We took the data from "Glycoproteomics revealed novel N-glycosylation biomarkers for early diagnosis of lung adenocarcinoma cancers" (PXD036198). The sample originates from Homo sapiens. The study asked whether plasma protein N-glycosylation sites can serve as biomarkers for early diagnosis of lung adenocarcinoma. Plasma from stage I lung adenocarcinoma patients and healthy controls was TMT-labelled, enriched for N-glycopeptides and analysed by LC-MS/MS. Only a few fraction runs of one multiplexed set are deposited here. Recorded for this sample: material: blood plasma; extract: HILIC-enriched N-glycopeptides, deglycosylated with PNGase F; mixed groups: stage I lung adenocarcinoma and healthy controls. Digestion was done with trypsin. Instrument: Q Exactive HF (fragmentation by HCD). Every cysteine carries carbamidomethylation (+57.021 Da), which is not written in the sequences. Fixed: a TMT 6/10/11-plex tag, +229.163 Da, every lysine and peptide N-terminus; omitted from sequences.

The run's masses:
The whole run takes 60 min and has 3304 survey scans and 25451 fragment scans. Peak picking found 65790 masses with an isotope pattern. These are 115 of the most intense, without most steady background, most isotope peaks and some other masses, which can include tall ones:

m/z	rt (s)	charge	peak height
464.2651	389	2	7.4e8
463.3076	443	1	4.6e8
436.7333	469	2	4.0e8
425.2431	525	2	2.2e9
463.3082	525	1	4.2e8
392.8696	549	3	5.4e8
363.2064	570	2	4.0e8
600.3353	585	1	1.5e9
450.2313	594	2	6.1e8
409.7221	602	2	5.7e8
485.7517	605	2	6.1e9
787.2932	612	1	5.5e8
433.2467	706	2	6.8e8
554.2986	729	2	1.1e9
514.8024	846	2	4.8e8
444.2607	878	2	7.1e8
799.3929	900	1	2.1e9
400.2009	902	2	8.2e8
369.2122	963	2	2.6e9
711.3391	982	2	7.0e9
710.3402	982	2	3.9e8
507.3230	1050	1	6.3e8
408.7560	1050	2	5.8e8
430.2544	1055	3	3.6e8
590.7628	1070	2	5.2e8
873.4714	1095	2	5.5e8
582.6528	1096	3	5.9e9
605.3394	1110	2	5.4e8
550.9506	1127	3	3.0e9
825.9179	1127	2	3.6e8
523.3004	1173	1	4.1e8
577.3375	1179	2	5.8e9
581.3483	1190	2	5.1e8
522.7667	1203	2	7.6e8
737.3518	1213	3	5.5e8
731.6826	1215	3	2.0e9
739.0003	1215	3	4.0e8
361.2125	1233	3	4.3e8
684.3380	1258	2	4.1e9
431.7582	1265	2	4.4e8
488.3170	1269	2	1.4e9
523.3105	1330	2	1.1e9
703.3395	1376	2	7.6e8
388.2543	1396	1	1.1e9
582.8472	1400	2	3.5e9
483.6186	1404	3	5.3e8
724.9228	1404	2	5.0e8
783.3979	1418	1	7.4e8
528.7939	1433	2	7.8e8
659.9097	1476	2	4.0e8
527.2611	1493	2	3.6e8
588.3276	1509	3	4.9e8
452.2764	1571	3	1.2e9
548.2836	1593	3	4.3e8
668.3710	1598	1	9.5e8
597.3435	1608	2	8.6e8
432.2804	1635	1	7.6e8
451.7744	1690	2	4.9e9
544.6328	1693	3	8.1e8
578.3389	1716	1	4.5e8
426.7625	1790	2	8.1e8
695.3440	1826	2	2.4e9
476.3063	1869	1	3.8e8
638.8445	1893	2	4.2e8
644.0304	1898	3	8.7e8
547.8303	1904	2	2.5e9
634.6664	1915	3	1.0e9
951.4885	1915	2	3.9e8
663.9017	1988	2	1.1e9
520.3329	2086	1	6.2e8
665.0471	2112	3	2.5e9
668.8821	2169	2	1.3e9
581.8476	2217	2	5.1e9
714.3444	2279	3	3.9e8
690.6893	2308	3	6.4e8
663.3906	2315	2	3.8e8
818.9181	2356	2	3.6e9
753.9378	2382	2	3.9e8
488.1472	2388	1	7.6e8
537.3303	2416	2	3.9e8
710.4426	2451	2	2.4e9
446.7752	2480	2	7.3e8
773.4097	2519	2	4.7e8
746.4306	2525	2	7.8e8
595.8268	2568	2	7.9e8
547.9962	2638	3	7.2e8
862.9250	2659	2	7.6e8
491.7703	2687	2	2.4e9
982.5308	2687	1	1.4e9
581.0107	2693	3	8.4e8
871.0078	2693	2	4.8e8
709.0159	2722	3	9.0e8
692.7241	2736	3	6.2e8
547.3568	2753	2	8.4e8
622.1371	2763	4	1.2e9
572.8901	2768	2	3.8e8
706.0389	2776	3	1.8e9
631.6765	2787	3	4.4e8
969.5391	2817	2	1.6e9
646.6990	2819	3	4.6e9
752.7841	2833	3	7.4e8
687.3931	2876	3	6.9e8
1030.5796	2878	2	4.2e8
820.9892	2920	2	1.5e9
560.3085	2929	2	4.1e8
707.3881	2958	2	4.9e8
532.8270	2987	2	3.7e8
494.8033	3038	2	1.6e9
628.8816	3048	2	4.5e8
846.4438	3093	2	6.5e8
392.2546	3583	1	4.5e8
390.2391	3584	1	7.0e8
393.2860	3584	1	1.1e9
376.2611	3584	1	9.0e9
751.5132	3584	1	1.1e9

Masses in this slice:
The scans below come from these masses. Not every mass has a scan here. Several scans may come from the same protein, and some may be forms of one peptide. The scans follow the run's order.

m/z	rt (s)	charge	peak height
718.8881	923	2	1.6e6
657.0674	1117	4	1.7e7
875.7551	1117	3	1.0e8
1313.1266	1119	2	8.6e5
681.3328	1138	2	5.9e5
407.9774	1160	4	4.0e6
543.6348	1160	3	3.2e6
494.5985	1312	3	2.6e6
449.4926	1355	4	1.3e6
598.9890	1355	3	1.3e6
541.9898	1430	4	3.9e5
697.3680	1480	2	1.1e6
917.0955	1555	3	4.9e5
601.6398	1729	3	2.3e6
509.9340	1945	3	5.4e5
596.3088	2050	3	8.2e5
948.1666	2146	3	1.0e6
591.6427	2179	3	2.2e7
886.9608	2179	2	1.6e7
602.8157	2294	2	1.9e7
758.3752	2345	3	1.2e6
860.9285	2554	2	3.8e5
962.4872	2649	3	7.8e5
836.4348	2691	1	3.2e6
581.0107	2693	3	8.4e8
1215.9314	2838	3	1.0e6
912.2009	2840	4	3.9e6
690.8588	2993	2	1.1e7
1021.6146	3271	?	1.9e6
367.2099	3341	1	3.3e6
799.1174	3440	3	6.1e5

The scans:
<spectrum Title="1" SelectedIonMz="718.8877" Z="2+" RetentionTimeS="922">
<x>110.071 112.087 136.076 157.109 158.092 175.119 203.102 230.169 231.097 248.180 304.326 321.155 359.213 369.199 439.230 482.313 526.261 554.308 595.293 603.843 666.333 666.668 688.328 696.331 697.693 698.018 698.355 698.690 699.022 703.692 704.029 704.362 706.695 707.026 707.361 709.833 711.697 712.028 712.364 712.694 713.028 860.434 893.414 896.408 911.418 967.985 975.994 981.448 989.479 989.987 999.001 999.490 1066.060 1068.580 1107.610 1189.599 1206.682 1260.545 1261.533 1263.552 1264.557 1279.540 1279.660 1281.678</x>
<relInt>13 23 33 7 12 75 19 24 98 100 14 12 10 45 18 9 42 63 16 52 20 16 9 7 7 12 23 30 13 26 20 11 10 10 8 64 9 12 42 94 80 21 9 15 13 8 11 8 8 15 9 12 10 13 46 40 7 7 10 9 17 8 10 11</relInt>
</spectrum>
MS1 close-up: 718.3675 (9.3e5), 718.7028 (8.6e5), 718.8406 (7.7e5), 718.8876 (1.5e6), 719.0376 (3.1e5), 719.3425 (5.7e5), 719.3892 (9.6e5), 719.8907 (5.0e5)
Interpreted peaks: y1 (175.119); y3 (369.199); y5 (595.293); b8 (1068.580); y1-H2O (157.109); y1-NH3 (158.092); y8-H2O (860.434); H immonium (110.071); R-NH3 immonium (112.087); cleaved tag (230.169)
First choice: TEVPSVPEHGR [0.30]; or something else [0.70]
Protein: Alpha-2-macroglobulin (A2M, P01023), if the peptide is right

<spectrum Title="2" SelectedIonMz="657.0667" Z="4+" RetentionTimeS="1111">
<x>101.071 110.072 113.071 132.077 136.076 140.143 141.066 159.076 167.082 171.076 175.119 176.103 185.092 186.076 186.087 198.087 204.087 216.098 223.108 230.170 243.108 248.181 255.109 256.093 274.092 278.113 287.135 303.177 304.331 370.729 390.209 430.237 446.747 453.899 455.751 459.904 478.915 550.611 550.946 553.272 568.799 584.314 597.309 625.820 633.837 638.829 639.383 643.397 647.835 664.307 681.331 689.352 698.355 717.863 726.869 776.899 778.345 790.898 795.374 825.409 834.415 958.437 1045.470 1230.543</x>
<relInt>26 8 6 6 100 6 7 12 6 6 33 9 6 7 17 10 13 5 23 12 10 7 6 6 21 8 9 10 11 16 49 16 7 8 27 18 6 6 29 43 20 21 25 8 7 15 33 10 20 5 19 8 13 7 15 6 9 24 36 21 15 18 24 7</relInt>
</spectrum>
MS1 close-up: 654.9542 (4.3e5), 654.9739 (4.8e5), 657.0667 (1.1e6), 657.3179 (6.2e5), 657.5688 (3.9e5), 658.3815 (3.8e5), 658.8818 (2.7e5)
Interpreted peaks: y1 (175.119); y2 (303.177); y3 (390.209); y4 (553.272); y5 (681.331); y6 (795.374); y7 (958.437); y8 (1045.470); y10 (1230.543); b7²⁺ (455.751); b9²⁺ (568.799); b10²⁺ (597.309); b11²⁺ (647.835); b12²⁺ (698.355); b13²⁺ (726.869); b14²⁺ (790.898); b15²⁺ (834.415); y5-NH3 (664.307); y6-NH3 (778.345); b7-H2O²⁺ (446.747); b11-H2O²⁺ (638.829); b12-H2O²⁺ (689.352); b13-H2O²⁺ (717.863); b15-H2O²⁺ (825.409); GT-H2O internal (141.066); GT internal (159.076); PS-H2O internal (167.082); PS internal (185.092); GQ internal (186.087); QS-H2O internal (198.087); QS internal (216.098); NQ internal (243.108); YN internal (278.113); TGQ internal (287.135); Q immonium (101.071); Y immonium (136.076); cleaved tag (230.170)
First choice: RPGGEPSPEGTTGQSYNQYSQR [0.99]
Protein: Fibronectin (FN1, P02751)

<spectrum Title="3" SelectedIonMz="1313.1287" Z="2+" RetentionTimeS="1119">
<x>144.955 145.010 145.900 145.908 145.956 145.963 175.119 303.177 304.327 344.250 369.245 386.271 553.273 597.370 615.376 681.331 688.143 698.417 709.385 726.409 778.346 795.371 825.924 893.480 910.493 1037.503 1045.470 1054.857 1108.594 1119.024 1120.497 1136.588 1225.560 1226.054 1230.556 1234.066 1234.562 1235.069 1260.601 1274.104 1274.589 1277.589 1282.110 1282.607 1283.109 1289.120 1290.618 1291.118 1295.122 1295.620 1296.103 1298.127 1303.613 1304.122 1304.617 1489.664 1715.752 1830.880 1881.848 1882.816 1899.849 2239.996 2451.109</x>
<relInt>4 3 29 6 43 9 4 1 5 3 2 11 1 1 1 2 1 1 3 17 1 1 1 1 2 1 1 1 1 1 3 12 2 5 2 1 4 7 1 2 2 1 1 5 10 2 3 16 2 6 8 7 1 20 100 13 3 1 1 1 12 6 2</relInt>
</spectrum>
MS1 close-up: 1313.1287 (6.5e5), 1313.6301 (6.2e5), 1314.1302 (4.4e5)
The same neutral mass as scan 2, at another charge and at about the same time. Shared peaks include scan 2's y1, y2, y4, y5, y6, y8 and y10.
Interpreted peaks: y1 (175.119); y2 (303.177); y4 (553.273); y5 (681.331); y6 (795.371); y8 (1045.470); y10 (1230.556); y13 (1489.664); y15 (1715.752); y17 (1899.849); y21 (2239.996); y21²⁺ (1120.497); b1 (386.271); b4 (597.370); b5 (726.409); b7 (910.493); b9 (1136.588); b16 (1830.880); y6-NH3 (778.346); y17-H2O (1881.848); y17-NH3 (1882.816); b5-NH3 (709.385); a5 (698.417); a9 (1108.594); p-H2O²⁺ (1304.122); p-NH3²⁺ (1304.617)
First choice: RPGGEPSPEGTTGQSYNQYSQR [0.99]
Protein: Fibronectin (FN1, P02751)

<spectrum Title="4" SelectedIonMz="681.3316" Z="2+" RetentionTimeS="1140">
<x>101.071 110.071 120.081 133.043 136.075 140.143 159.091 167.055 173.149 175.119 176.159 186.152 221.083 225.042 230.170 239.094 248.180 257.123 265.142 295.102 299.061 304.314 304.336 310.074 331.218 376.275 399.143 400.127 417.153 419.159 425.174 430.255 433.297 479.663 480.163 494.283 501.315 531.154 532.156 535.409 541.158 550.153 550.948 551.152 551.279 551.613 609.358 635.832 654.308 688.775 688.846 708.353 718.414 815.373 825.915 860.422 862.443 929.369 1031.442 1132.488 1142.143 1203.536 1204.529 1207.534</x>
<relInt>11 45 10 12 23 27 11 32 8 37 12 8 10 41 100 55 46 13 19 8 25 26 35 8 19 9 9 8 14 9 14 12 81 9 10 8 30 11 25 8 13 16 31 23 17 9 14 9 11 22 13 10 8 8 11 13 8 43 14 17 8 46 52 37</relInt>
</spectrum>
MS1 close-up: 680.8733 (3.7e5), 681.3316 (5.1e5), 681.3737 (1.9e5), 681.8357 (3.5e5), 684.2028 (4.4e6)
Interpreted peaks: y1 (376.275); y2 (433.297); y4 (708.353); y6 (1031.442); b1 (331.218); b3 (654.308); b5 (929.369); C(cam) immonium (133.043); Y immonium (136.075); cleaved tag (230.170)
First choice: TCYCDGK [0.90]
Protein: Vitamin K-dependent protein S (PROS1, P07225)

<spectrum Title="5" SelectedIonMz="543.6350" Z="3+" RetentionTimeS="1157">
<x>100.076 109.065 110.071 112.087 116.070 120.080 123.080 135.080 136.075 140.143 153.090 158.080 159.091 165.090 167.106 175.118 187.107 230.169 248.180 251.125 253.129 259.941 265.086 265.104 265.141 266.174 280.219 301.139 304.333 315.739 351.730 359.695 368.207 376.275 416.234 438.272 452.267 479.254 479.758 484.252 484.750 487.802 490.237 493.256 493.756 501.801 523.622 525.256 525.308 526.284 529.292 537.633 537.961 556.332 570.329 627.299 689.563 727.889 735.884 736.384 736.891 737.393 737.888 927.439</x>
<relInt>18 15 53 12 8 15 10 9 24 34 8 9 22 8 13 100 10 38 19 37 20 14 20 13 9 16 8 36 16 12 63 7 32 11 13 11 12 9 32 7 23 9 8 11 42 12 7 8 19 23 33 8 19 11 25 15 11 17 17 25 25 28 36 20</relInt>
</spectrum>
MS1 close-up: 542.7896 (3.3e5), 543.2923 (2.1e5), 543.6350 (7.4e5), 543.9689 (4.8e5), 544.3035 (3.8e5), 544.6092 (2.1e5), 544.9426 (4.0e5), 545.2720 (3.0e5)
Interpreted peaks: y1 (175.118); y3 (490.237); y4 (627.299); y7 (927.439); b2²⁺ (351.730); b4²⁺ (452.267); b5²⁺ (501.801); b6²⁺ (570.329); b8²⁺ (727.889); p-H2O³⁺ (537.633); p-NH3³⁺ (537.961); H immonium (110.071); R-NH3 immonium (112.087); W immonium (159.091); cleaved tag (230.169)
First choice: KDNSVHWER [0.95]
Protein: Alpha-2-macroglobulin (A2M, P01023)

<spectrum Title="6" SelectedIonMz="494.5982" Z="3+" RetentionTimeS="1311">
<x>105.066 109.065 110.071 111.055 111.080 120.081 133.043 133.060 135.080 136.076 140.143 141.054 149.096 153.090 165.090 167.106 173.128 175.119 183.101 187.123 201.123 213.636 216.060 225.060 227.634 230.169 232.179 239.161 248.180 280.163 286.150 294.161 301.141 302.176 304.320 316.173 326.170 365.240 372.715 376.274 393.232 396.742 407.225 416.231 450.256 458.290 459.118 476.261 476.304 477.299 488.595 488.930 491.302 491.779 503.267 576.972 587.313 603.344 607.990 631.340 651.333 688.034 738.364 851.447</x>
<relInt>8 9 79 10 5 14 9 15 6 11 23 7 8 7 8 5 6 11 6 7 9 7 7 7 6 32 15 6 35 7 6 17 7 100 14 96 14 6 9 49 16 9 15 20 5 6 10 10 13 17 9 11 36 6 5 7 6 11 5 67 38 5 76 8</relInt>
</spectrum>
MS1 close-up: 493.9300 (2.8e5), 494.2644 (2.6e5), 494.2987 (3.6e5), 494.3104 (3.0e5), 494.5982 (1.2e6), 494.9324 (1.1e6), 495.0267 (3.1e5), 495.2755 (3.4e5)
Interpreted peaks: y1 (376.274); y2 (491.302); y3 (651.333); y3²⁺ (326.170); y4 (738.364); y5 (851.447); b1 (393.232); b3 (631.340); b3²⁺ (316.173); b4²⁺ (372.715); b5²⁺ (416.231); b5-H2O²⁺ (407.225); a1 (365.240); a3 (603.344); p-H2O³⁺ (488.595); LS-CO internal (173.128); LS internal (201.123); H immonium (110.071); C(cam) immonium (133.043); Y immonium (136.076); cleaved tag (230.169); p-H2O³⁺ isotope (488.930)
First choice: YTHLSCDK [0.98]
Protein: Complement factor I (CFI, P05156)

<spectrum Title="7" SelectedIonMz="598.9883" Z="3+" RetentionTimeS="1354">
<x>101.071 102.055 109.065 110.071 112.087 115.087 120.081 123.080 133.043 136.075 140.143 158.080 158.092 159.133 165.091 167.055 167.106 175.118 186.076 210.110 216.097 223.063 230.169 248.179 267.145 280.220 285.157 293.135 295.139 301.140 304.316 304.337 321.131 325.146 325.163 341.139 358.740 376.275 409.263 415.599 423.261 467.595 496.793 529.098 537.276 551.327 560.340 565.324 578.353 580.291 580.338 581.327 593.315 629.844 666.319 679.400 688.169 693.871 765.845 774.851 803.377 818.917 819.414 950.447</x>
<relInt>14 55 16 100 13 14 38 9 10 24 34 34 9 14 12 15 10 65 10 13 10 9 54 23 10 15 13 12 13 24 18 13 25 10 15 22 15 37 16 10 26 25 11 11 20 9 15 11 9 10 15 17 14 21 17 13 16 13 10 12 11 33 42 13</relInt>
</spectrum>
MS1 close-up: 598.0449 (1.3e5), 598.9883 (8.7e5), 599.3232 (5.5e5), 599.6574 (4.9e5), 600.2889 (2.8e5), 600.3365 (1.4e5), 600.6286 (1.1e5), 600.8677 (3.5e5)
Interpreted peaks: y1 (175.118); y4 (537.276); y5 (666.319); y6 (803.377); y7 (950.447); b2²⁺ (358.740); b3²⁺ (423.261); b4²⁺ (496.793); b5²⁺ (565.324); b6²⁺ (629.844); b7²⁺ (693.871); y1-NH3 (158.092); y5-NH3²⁺ (325.146); p-NH3³⁺ (593.315); Q immonium (101.071); E immonium (102.055); H immonium (110.071); R-NH3 immonium (112.087); F immonium (120.081); cleaved tag (230.169)
First choice: KEEFHEQSFR [0.99]
Protein: Factor VII-activating protease (HABP2, Q14520)

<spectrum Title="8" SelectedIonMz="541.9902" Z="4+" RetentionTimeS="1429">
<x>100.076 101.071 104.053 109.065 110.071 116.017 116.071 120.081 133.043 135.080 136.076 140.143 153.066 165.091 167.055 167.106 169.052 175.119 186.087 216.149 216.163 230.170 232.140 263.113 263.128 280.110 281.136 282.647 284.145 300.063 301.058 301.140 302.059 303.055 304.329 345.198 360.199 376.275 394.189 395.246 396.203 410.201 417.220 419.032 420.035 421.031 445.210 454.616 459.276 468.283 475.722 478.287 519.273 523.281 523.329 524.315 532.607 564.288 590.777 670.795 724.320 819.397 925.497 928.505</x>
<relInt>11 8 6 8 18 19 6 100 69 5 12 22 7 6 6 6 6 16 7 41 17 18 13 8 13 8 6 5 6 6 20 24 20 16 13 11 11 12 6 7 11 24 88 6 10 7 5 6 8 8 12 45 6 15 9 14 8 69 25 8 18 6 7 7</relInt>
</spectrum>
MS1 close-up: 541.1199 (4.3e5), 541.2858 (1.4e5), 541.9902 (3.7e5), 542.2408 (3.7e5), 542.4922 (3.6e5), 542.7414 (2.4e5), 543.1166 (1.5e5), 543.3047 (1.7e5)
Interpreted peaks: y1 (175.119); y2 (232.140); y3 (360.199); y4 (417.220); y5 (564.288); y5²⁺ (282.647); y6 (724.320); b5 (819.397); b5²⁺ (410.201); b6²⁺ (475.722); Q immonium (101.071); M immonium (104.053); H immonium (110.071); F immonium (120.081); C(cam) immonium (133.043); cleaved tag (230.170)
First choice: HEEGHMLN[Deamidated]CTCFGQGR at M+2 [0.85]; or something else [0.15]
Protein: Fibronectin (FN1, P02751)

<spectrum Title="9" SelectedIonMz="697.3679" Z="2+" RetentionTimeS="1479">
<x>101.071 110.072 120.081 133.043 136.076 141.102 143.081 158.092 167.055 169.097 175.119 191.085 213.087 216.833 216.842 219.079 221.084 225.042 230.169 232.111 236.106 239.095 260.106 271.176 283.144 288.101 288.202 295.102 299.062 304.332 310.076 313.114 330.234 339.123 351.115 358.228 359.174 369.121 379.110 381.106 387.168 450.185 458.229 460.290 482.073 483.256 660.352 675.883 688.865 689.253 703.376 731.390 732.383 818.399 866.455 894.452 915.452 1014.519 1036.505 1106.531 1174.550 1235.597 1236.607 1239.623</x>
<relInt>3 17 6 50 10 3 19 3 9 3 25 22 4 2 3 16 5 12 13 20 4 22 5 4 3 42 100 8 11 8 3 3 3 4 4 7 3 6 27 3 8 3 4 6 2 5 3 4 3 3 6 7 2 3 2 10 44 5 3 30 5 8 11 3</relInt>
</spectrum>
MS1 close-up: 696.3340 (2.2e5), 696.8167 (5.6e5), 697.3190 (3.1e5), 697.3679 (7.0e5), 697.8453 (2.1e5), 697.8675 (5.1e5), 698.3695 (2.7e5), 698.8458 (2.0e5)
Interpreted peaks: y1 (175.119); y2 (288.202); y9 (1036.505); b1 (358.228); b4 (660.352); b5 (731.390); b6 (894.452); b8 (1106.531); y1-NH3 (158.092); y2-NH3 (271.176); y4-NH3 (483.256); a1 (330.234); a6 (866.455); Q immonium (101.071); Y immonium (136.076); cleaved tag (230.169)
First choice: QSTNAYPDLR [0.99]
Protein: Vitamin K-dependent protein S (PROS1, P07225)

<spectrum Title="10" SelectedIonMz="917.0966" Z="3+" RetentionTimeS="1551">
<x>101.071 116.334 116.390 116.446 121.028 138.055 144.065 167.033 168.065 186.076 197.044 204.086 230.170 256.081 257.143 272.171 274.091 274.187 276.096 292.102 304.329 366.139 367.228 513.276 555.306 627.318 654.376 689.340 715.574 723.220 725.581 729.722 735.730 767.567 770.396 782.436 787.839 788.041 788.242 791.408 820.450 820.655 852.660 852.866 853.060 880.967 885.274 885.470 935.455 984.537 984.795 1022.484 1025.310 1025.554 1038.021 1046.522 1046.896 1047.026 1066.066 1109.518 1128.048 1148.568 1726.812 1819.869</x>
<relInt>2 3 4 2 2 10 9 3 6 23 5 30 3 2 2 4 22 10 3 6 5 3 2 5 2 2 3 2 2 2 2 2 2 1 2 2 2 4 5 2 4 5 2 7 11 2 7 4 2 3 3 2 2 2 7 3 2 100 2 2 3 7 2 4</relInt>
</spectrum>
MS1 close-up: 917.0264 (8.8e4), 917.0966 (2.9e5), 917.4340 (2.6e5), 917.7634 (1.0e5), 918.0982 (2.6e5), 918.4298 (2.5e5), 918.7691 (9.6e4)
Interpreted peaks: y2 (274.187); y7 (791.408); y9 (935.455); y10 (1022.484); y11 (1109.518); y17 (1726.812); b1 (367.228); b3 (555.306); b4 (654.376); b5 (782.436); b7 (984.537); b16 (1819.869); oxonium HexNAc fragment (138.055); oxonium HexNAc fragment (144.065); oxonium HexNAc-2H2O (168.065); oxonium HexNAc-H2O (186.076); oxonium HexNAc (204.086); oxonium NeuAc-H2O (274.091); oxonium NeuAc (292.102); oxonium HexHexNAc (366.139); Y0²⁺ (1047.026); Y1²⁺ (1148.568); Q immonium (101.071); cleaved tag (230.170)
First choice: HTSVQTTSSGSGPFTDVR plus O-linked sugar of composition HexNAc1Hex1NeuAc1 (+656.228 Da), site not determined [0.90]
Protein: Fibronectin (FN1, P02751)

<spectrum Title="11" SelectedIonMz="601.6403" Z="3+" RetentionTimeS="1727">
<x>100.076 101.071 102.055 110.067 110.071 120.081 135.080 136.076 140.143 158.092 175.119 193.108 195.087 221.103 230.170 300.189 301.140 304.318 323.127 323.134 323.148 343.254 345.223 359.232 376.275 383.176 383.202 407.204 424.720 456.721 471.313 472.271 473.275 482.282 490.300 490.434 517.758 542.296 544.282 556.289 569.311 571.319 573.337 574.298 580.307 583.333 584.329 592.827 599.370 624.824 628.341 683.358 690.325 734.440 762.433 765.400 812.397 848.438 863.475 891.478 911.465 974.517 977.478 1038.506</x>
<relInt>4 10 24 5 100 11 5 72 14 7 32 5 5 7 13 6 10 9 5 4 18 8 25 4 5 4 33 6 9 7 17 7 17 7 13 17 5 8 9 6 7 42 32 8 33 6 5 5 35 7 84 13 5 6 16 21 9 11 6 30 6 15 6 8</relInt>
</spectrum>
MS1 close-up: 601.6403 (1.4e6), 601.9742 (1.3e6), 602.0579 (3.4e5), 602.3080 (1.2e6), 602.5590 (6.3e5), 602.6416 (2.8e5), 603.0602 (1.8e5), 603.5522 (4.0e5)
Interpreted peaks: y1 (175.119); y3 (345.223); y5 (571.319); y6 (628.341); y7 (765.400); y7²⁺ (383.202); y8²⁺ (456.721); b1 (343.254); b2 (471.313); b3 (599.370); b4 (762.433); b5 (891.478); b6 (1038.506); y1-NH3 (158.092); y8-CH4SO (848.438); y8-CH4SO²⁺ (424.720); y9-CH4SO (977.478); b6-CH4SO (974.517); a4 (734.440); a5 (863.475); p-CH4SO³⁺ (580.307); HG internal (195.087); Q immonium (101.071); E immonium (102.055); H immonium (110.071); Y immonium (136.076); cleaved tag (230.170)
First choice: LQQYEM[Oxidation]HGPEGLR [0.99]
Protein: Alpha-2-macroglobulin (A2M, P01023)

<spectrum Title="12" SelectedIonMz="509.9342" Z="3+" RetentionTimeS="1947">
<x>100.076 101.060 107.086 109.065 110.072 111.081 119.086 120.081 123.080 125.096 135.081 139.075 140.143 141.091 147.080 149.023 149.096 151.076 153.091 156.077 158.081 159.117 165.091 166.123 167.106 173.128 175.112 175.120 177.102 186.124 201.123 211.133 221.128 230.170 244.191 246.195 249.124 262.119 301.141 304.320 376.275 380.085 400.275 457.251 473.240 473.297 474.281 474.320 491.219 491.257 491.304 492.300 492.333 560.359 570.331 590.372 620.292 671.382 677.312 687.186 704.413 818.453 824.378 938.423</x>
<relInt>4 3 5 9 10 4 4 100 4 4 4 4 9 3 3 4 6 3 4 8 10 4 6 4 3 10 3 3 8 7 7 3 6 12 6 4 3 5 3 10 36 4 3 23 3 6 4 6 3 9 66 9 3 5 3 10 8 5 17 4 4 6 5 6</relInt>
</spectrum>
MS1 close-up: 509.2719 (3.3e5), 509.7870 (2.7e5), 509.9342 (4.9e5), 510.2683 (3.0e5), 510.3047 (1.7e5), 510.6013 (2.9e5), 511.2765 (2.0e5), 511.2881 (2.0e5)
Interpreted peaks: y1 (376.275); y2 (491.304); y3 (590.372); y4 (704.413); b3 (620.292); b4 (677.312); b5 (824.378); b6 (938.423); y2-H2O (473.297); y2-NH3 (474.281); b2-H2O (473.240); FN internal (262.119); F immonium (120.081); cleaved tag (230.170)
First choice: CTEGFNVDK [0.99]
Protein: Vitronectin (VTN, P04004)

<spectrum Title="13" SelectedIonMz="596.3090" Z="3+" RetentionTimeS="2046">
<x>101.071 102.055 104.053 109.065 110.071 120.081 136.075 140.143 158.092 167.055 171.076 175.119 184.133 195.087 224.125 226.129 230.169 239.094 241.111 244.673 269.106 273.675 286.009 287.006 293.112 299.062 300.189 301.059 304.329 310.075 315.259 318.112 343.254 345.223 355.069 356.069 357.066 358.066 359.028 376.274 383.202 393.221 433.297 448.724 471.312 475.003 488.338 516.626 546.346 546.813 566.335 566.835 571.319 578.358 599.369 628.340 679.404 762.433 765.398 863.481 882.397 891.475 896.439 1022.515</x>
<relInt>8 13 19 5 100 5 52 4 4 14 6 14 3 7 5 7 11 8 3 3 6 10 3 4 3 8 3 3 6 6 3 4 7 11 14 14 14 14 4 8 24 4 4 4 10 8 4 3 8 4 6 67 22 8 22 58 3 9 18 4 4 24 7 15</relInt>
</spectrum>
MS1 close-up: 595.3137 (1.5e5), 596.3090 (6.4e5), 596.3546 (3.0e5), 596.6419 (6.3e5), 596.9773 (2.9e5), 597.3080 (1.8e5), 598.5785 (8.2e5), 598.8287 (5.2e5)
Against scan 11, the neutral mass is about 15.99 Da lighter. Shared peaks include that scan's b4, b5, y1, y3, y5, y6, y7 and y7²⁺. Moved by the same mass, divided by the ion's charge: scan 11's b6 to 1022.515, y8²⁺ to 448.724.
Interpreted peaks: y1 (175.119); y3 (345.223); y5 (571.319); y6 (628.340); y7 (765.398); y7²⁺ (383.202); y8 (896.439); y8²⁺ (448.724); b1 (343.254); b2 (471.312); b3 (599.369); b4 (762.433); b5 (891.475); b6 (1022.515); y1-NH3 (158.092); a1 (315.259); a5 (863.481); HG internal (195.087); MH-CO internal (241.111); MH internal (269.106); YE internal (293.112); Q immonium (101.071); E immonium (102.055); M immonium (104.053); H immonium (110.071); Y immonium (136.075); cleaved tag (230.169)
First choice: LQQYEMHGPEGLR [0.99]
Protein: Alpha-2-macroglobulin (A2M, P01023)

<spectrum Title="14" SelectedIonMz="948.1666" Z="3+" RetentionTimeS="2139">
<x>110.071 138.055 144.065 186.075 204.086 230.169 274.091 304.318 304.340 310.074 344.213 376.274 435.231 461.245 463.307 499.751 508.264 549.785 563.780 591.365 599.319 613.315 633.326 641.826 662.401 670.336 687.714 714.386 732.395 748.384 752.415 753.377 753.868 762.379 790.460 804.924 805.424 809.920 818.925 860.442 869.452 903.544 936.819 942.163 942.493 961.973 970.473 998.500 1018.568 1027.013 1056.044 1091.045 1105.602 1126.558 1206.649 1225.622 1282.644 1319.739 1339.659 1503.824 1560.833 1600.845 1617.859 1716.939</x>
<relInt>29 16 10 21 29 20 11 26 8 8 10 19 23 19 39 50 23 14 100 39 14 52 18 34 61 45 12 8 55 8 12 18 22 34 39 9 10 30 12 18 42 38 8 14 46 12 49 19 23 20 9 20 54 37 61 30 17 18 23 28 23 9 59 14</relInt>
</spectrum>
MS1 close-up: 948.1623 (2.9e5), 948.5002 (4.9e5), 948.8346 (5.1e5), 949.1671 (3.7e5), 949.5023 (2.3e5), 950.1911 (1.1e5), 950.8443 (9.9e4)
Interpreted peaks: y1 (376.274); y2 (463.307); y3 (591.365); y4 (662.401); y5 (790.460); y6 (903.544); y7 (1018.568); y8 (1105.602); y9 (1206.649); y10 (1319.739); y12 (1503.824); y12²⁺ (752.415); y13 (1560.833); y14 (1617.859); y15 (1716.939); y18²⁺ (1056.044); b1 (344.213); y14-NH3 (1600.845); b4-H2O (613.315); H immonium (110.071); cleaved tag (230.169)
First choice: NN[Deamidated]ATVHEQVGGPSLTSDLQAQSK at M+2 [0.70]; or N[Deamidated]NATVHEQVGGPSLTSDLQAQSK at M+2 [0.10]; or something else [0.20]
Protein: Vitronectin (VTN, P04004)

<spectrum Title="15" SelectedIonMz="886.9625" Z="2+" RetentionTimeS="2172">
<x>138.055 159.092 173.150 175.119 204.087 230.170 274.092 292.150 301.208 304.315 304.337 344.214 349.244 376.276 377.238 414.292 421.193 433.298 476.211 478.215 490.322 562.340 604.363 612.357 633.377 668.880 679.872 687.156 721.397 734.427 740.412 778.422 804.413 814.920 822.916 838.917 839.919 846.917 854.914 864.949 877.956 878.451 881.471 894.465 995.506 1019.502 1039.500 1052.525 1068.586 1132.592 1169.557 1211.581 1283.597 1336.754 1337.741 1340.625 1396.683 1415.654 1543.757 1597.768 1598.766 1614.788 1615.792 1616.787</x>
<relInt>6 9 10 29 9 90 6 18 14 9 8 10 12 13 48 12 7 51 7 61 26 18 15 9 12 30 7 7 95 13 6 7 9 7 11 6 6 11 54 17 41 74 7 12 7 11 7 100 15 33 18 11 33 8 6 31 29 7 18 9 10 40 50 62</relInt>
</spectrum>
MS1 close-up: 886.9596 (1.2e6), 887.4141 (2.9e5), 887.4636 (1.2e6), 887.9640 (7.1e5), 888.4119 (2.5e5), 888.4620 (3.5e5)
Interpreted peaks: y1 (376.276); y2 (433.298); y3 (562.340); y4 (633.377); y5 (734.427); y7 (995.506); y8 (1052.525); b1 (377.238); b2 (490.322); b3 (604.363); a1 (349.244); cleaved tag (230.170)
First choice: FLNN[Deamidated]GTCTAEGK at M+2 [0.90]
Protein: Complement factor I (CFI, P05156)

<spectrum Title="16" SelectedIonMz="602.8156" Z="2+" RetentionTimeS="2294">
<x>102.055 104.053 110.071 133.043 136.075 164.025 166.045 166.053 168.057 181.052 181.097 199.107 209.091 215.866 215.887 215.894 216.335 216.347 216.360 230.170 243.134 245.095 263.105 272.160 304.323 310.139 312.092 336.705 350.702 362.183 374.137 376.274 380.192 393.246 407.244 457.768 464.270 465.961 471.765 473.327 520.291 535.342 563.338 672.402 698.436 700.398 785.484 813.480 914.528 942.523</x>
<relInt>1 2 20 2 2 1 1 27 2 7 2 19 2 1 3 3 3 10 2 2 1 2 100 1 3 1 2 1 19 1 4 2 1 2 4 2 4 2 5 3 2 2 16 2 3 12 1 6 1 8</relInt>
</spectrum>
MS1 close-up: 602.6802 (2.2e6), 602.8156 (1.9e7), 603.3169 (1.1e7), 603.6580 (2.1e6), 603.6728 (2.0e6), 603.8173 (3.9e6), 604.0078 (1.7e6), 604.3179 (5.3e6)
Interpreted peaks: y1 (166.053); y2 (263.105); b2 (464.270); b3 (563.338); b4 (700.398); b4²⁺ (350.702); b5 (813.480); b5²⁺ (407.244); b6 (942.523); b6²⁺ (471.765); b7²⁺ (520.291); y2-CH4SO (199.107); y2-H2O (245.095); y3-H2O (374.137); a3 (535.342); a4 (672.402); a5 (785.484); a6 (914.528); LE internal (243.134); HLE-H2O internal (362.183); HLE internal (380.192); E immonium (102.055); M immonium (104.053); H immonium (110.071); cleaved tag (230.170)
First choice: SFVHLEPM[Oxidation] [0.99]
Protein: Alpha-2-macroglobulin (A2M, P01023)

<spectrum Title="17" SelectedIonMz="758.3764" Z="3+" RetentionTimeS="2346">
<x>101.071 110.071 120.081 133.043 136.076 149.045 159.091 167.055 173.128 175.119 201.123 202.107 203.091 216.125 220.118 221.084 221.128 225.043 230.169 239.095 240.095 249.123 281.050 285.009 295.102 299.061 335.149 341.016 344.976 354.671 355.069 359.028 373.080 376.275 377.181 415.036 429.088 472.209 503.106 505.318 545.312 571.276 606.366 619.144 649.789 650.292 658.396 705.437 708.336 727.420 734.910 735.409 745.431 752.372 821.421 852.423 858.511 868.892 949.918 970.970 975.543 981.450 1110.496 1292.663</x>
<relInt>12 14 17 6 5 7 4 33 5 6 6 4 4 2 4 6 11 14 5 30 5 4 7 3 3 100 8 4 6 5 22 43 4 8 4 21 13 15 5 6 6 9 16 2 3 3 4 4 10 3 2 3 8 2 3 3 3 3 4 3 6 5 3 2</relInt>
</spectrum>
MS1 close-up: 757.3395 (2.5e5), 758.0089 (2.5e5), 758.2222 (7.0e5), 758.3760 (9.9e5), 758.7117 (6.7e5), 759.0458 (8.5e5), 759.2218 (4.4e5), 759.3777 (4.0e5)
Interpreted peaks: y1 (175.119); y2 (335.149); y3 (472.209); y4 (571.276); y5 (708.336); y5²⁺ (354.671); y6 (821.421); y7 (981.450); y8 (1110.496); y10²⁺ (649.789); b3 (545.312); b4 (658.396); b5 (745.431); b6 (858.511); b5-H2O (727.420); H immonium (110.071); C(cam) immonium (133.043); cleaved tag (230.169); y10²⁺ isotope (650.292)
First choice: LSDLSIN[Deamidated]STECLHVHCR at M+2 [0.60]; or LSDLSINSTECLHVHCR at M+3 [0.30]
A deamidated peptide is hard to tell from a heavier isotope of the unmodified one.
Protein: Complement factor I (CFI, P05156)

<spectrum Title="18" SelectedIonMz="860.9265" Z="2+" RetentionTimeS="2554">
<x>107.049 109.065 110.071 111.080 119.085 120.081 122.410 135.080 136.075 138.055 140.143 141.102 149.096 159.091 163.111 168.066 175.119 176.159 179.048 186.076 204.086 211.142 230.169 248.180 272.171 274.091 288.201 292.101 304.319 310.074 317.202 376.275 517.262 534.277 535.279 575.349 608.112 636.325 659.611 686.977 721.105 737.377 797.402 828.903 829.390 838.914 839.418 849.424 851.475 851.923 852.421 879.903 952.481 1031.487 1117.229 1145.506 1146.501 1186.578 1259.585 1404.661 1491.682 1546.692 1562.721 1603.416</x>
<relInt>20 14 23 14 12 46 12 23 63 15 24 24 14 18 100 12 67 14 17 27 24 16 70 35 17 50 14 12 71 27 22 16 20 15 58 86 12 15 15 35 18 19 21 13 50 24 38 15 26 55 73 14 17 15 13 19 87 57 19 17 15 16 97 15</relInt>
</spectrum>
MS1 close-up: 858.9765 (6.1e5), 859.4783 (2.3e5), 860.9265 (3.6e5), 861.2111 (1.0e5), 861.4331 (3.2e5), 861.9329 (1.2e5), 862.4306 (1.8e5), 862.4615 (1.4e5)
Interpreted peaks: y1 (175.119); y2 (288.201); y5 (575.349); y10 (1186.578); y12 (1404.661); b1 (317.202); b3 (535.279); b4 (636.325); b8 (1146.501); b9 (1259.585); b3-H2O (517.262); p-H2O²⁺ (851.923); p-NH3²⁺ (852.421); Y immonium (136.075); cleaved tag (230.169)
First choice: SMSTAYM[Oxidation]ELSSLR [0.65]; or something else [0.35]
Protein: Immunoglobulin heavy variable 1-45 (IGHV1-45, A0A0A0MS14), if the peptide is right

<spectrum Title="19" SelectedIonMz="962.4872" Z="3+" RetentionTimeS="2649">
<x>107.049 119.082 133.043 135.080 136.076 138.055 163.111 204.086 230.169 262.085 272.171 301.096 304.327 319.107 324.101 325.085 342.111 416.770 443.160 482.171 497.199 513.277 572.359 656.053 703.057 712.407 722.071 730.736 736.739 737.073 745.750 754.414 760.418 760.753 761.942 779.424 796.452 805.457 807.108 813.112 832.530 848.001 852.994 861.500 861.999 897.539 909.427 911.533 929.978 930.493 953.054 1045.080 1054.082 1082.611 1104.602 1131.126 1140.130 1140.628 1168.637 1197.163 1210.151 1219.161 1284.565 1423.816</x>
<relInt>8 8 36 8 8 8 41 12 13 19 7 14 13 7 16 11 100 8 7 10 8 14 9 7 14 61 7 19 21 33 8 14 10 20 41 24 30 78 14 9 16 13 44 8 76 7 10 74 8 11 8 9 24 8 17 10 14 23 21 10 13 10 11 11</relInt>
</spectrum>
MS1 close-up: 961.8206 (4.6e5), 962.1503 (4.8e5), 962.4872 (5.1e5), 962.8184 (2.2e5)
Interpreted peaks: y2 (342.111); y3 (443.160); b4 (832.530); b4²⁺ (416.770); b7²⁺ (572.359); y2-H2O (324.101); b18-H2O²⁺ (1168.637); C(cam) immonium (133.043); Y immonium (136.076); cleaved tag (230.169)
First choice: STGKPTLYNVSLIM[Oxidation]SDTASTCY at M+2 [0.40]; or STGKPTLYN[Deamidated]VSLIM[Oxidation]SDTASTCY at M+1 [0.15]; or something else [0.45]
A deamidated peptide is hard to tell from a heavier isotope of the unmodified one.

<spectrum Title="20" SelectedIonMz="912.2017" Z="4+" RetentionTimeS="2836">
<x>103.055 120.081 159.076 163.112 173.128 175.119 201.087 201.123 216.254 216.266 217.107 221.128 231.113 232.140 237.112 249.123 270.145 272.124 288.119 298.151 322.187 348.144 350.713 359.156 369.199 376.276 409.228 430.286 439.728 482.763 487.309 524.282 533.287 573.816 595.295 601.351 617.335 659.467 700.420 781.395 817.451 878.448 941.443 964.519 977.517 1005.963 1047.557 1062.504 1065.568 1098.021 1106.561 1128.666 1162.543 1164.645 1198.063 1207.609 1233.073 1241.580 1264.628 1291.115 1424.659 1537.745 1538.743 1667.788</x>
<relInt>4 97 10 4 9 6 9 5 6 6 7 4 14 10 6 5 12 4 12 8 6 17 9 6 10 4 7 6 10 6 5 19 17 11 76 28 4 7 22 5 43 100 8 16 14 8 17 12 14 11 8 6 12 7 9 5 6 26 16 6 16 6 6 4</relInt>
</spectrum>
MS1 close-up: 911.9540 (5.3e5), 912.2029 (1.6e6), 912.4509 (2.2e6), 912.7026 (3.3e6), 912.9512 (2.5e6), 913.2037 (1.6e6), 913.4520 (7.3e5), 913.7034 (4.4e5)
Interpreted peaks: y1 (175.119); y2 (232.140); y3 (369.199); y5 (595.295); y5²⁺ (298.151); y7 (781.395); y8 (878.448); y8²⁺ (439.728); y9 (977.517); y10 (1106.561); y11 (1207.609); y12 (1264.628); y13 (1424.659); y14 (1537.745); y17²⁺ (941.443); y18²⁺ (1005.963); y19²⁺ (1062.504); y20²⁺ (1098.021); y21²⁺ (1162.543); y22²⁺ (1198.063); y23²⁺ (1241.580); y24²⁺ (1291.115); b2 (430.286); b3 (487.309); b4 (601.351); b5 (700.420); y23-NH3²⁺ (1233.073); SA internal (159.076); TV-CO internal (173.128); AE internal (201.087); TV internal (201.123); FT-CO internal (221.128); FT-H2O internal (231.113); FT internal (249.123); AEA internal (272.124); SAE internal (288.119); SAEA internal (359.156); F immonium (120.081); y14 isotope (1538.743)
First choice: SLGNVN[Deamidated]FTVSAEALESQELCGTEVPSVPEHGR at M+2 [0.45]; or SLGNVNFTVSAEALESQELCGTEVPSVPEHGR at M+3 [0.45]
A deamidated peptide is hard to tell from a heavier isotope of the unmodified one.
Protein: Alpha-2-macroglobulin (A2M, P01023)

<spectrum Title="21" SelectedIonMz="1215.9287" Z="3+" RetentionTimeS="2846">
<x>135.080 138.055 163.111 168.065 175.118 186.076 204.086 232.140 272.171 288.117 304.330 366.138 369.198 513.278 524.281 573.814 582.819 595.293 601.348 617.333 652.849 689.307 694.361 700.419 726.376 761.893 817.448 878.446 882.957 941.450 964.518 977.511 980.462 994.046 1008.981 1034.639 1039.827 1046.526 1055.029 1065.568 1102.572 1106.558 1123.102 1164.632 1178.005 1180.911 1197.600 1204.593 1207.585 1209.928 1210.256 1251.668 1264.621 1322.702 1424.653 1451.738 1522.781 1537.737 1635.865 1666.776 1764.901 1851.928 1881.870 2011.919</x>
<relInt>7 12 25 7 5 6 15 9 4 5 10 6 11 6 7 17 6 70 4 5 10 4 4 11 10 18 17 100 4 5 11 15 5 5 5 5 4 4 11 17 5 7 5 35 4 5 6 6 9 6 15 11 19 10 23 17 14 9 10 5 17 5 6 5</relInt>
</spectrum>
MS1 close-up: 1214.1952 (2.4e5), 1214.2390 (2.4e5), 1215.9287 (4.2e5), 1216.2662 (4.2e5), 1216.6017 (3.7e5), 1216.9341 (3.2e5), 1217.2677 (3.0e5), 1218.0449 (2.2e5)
Interpreted peaks: y1 (175.118); y2 (232.140); y3 (369.198); y5 (595.293); y6 (694.361); y8 (878.446); y9 (977.511); y10 (1106.558); y12 (1264.621); y13 (1424.653); y14 (1537.737); y15 (1666.776); y17 (1881.870); y17²⁺ (941.450); b4 (601.348); b5 (700.419); b8-NH3 (1046.526); SAE internal (288.117)
First choice: SLGNVN[Deamidated]FTVSAEALESQELCGTEVPSVPEHGR at M+2 [0.80]; or SLGNVNFTVSAEALESQELCGTEVPSVPEHGR at M+3 [0.10]
A deamidated peptide is hard to tell from a heavier isotope of the unmodified one.
Protein: Alpha-2-macroglobulin (A2M, P01023)

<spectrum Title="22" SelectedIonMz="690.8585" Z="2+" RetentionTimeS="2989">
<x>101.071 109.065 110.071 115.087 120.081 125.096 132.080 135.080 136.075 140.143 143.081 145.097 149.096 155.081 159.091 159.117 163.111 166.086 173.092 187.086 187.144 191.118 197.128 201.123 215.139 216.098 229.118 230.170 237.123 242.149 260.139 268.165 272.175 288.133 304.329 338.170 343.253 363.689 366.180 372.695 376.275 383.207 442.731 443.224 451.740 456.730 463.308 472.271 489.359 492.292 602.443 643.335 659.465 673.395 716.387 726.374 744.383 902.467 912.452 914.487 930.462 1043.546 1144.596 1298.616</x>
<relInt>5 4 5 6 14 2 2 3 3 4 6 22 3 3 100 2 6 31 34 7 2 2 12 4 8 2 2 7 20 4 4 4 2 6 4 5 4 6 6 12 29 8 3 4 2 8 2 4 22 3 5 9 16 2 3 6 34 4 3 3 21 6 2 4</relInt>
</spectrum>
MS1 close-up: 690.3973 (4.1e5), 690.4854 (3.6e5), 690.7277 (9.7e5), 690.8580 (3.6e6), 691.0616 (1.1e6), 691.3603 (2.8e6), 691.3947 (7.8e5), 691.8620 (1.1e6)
Interpreted peaks: y1 (166.086); y2 (237.123); y3 (338.170); b2 (472.271); b4 (643.335); b5 (744.383); b6 (930.462); b7 (1043.546); b8 (1144.596); b5-H2O (726.374); b6-H2O (912.452); a5 (716.387); a6 (902.467); TA-CO internal (145.097); TA-H2O internal (155.081); TA internal (173.092); LT-CO internal (187.144); LT-H2O internal (197.128); LT internal (215.139); NT internal (216.098); TW-CO internal (260.139); TW internal (288.133); Q immonium (101.071); F immonium (120.081); W immonium (159.091); cleaved tag (230.170)
First choice: NQGNTWLTAF [0.99]
Protein: Alpha-2-macroglobulin (A2M, P01023) (or a close relative)

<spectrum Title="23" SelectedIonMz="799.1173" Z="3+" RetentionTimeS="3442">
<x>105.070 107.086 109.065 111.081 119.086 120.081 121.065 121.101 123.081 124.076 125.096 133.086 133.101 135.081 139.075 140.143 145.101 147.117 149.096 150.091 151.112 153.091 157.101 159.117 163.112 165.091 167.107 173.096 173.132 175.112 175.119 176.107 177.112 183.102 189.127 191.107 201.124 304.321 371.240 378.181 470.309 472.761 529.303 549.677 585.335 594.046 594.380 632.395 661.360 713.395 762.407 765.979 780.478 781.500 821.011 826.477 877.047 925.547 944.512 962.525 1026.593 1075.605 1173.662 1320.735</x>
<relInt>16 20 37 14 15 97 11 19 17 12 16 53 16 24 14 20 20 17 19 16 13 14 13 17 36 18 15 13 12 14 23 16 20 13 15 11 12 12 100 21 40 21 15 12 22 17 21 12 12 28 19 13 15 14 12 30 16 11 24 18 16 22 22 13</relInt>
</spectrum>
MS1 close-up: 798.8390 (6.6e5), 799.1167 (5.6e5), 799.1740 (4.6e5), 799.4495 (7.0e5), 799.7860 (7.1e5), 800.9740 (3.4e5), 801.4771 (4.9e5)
Interpreted peaks: y1 (175.119); y3 (371.240); y4 (470.309); y5 (585.335); y6 (713.395); y7 (826.477); y8 (925.547); y9 (1026.593); y10 (1173.662); y11 (1320.735); F immonium (120.081)
First choice: VSN[Deamidated]QTLSLFFTVLQDVPVR at M+2 [0.60]; or VSNQ[Deamidated]TLSLFFTVLQDVPVR at M+2 [0.15]; or VSNQTLSLFFTVLQDVPVR at M+3 [0.15]
A deamidated peptide is hard to tell from a heavier isotope of the unmodified one.
Protein: Alpha-2-macroglobulin (A2M, P01023)

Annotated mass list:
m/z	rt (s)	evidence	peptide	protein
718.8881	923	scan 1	TEVPSVPEHGR (only a guess)	A2M, if the peptide is right
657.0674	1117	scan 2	RPGGEPSPEGTTGQSYNQYSQR	FN1
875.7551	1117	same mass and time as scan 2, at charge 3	RPGGEPSPEGTTGQSYNQYSQR	FN1
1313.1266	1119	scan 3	RPGGEPSPEGTTGQSYNQYSQR	FN1
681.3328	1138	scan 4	TCYCDGK	PROS1
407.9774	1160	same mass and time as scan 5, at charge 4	KDNSVHWER	A2M
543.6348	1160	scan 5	KDNSVHWER	A2M
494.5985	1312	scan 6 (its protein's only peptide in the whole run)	YTHLSCDK	CFI (rests on one peptide)
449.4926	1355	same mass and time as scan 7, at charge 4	KEEFHEQSFR	HABP2
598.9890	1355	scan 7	KEEFHEQSFR	HABP2
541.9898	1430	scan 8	HEEGHMLN[Deamidated]CTCFGQGR at M+2	FN1
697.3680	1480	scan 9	QSTNAYPDLR	PROS1
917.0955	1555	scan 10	HTSVQTTSSGSGPFTDVR plus O-linked sugar of composition HexNAc1Hex1NeuAc1 (+656.228 Da), site not determined	FN1
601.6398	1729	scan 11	LQQYEM[Oxidation]HGPEGLR	A2M
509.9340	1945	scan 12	CTEGFNVDK	VTN
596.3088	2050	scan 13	LQQYEMHGPEGLR	A2M
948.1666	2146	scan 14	NN[Deamidated]ATVHEQVGGPSLTSDLQAQSK at M+2 (uncertain)	VTN
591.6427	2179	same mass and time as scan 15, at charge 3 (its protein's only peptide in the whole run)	FLNN[Deamidated]GTCTAEGK at M+2	CFI (rests on one peptide)
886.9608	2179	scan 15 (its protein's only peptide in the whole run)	FLNN[Deamidated]GTCTAEGK at M+2	CFI (rests on one peptide)
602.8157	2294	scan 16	SFVHLEPM[Oxidation]	A2M
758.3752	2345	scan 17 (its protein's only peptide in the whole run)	LSDLSIN[Deamidated]STECLHVHCR at M+2 (uncertain)	CFI (rests on one peptide)
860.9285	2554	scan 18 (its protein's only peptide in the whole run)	SMSTAYM[Oxidation]ELSSLR (uncertain)	IGHV1-45, if the peptide is right (rests on one peptide)
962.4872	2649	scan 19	STGKPTLYNVSLIM[Oxidation]SDTASTCY at M+2 (only a guess)	-
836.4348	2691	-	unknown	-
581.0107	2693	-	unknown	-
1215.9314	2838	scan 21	SLGNVN[Deamidated]FTVSAEALESQELCGTEVPSVPEHGR at M+2 (uncertain)	A2M
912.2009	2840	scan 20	SLGNVN[Deamidated]FTVSAEALESQELCGTEVPSVPEHGR at M+2 (uncertain)	A2M
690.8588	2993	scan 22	NQGNTWLTAF	A2M (or a close relative)
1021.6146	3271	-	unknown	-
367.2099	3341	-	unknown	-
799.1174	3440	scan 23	VSN[Deamidated]QTLSLFFTVLQDVPVR at M+2 (uncertain)	A2M

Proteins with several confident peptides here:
- Scans 2, 3, 8 and 10: 3 peptides of Fibronectin (FN1, P02751). These scans cover residues 273-290, 535-550 and 2426-2447 of its 2477 residues.
- Scans 4 and 9: 2 peptides of Vitamin K-dependent protein S (PROS1, P07225). These scans cover residues 102-111 and 264-270 of its 676 residues.
- Scans 5, 11, 13, 16, 20, 21, 22 and 23: 6 peptides of Alpha-2-macroglobulin (A2M, P01023). These scans cover residues 457-464, 692-704, 864-895, 1035-1044, 1177-1185 and 1422-1440 of its 1474 residues. 1 of the peptides could also come from a close relative. Scan 1 may belong here too.
- Scans 6, 15 and 17: 3 peptides of Complement factor I (CFI, P05156). These scans cover residues 38-45, 100-111 and 171-187 of its 583 residues.
- Scans 12 and 14: 2 peptides of Vitronectin (VTN, P04004). These scans cover residues 28-36 and 85-107 of its 478 residues.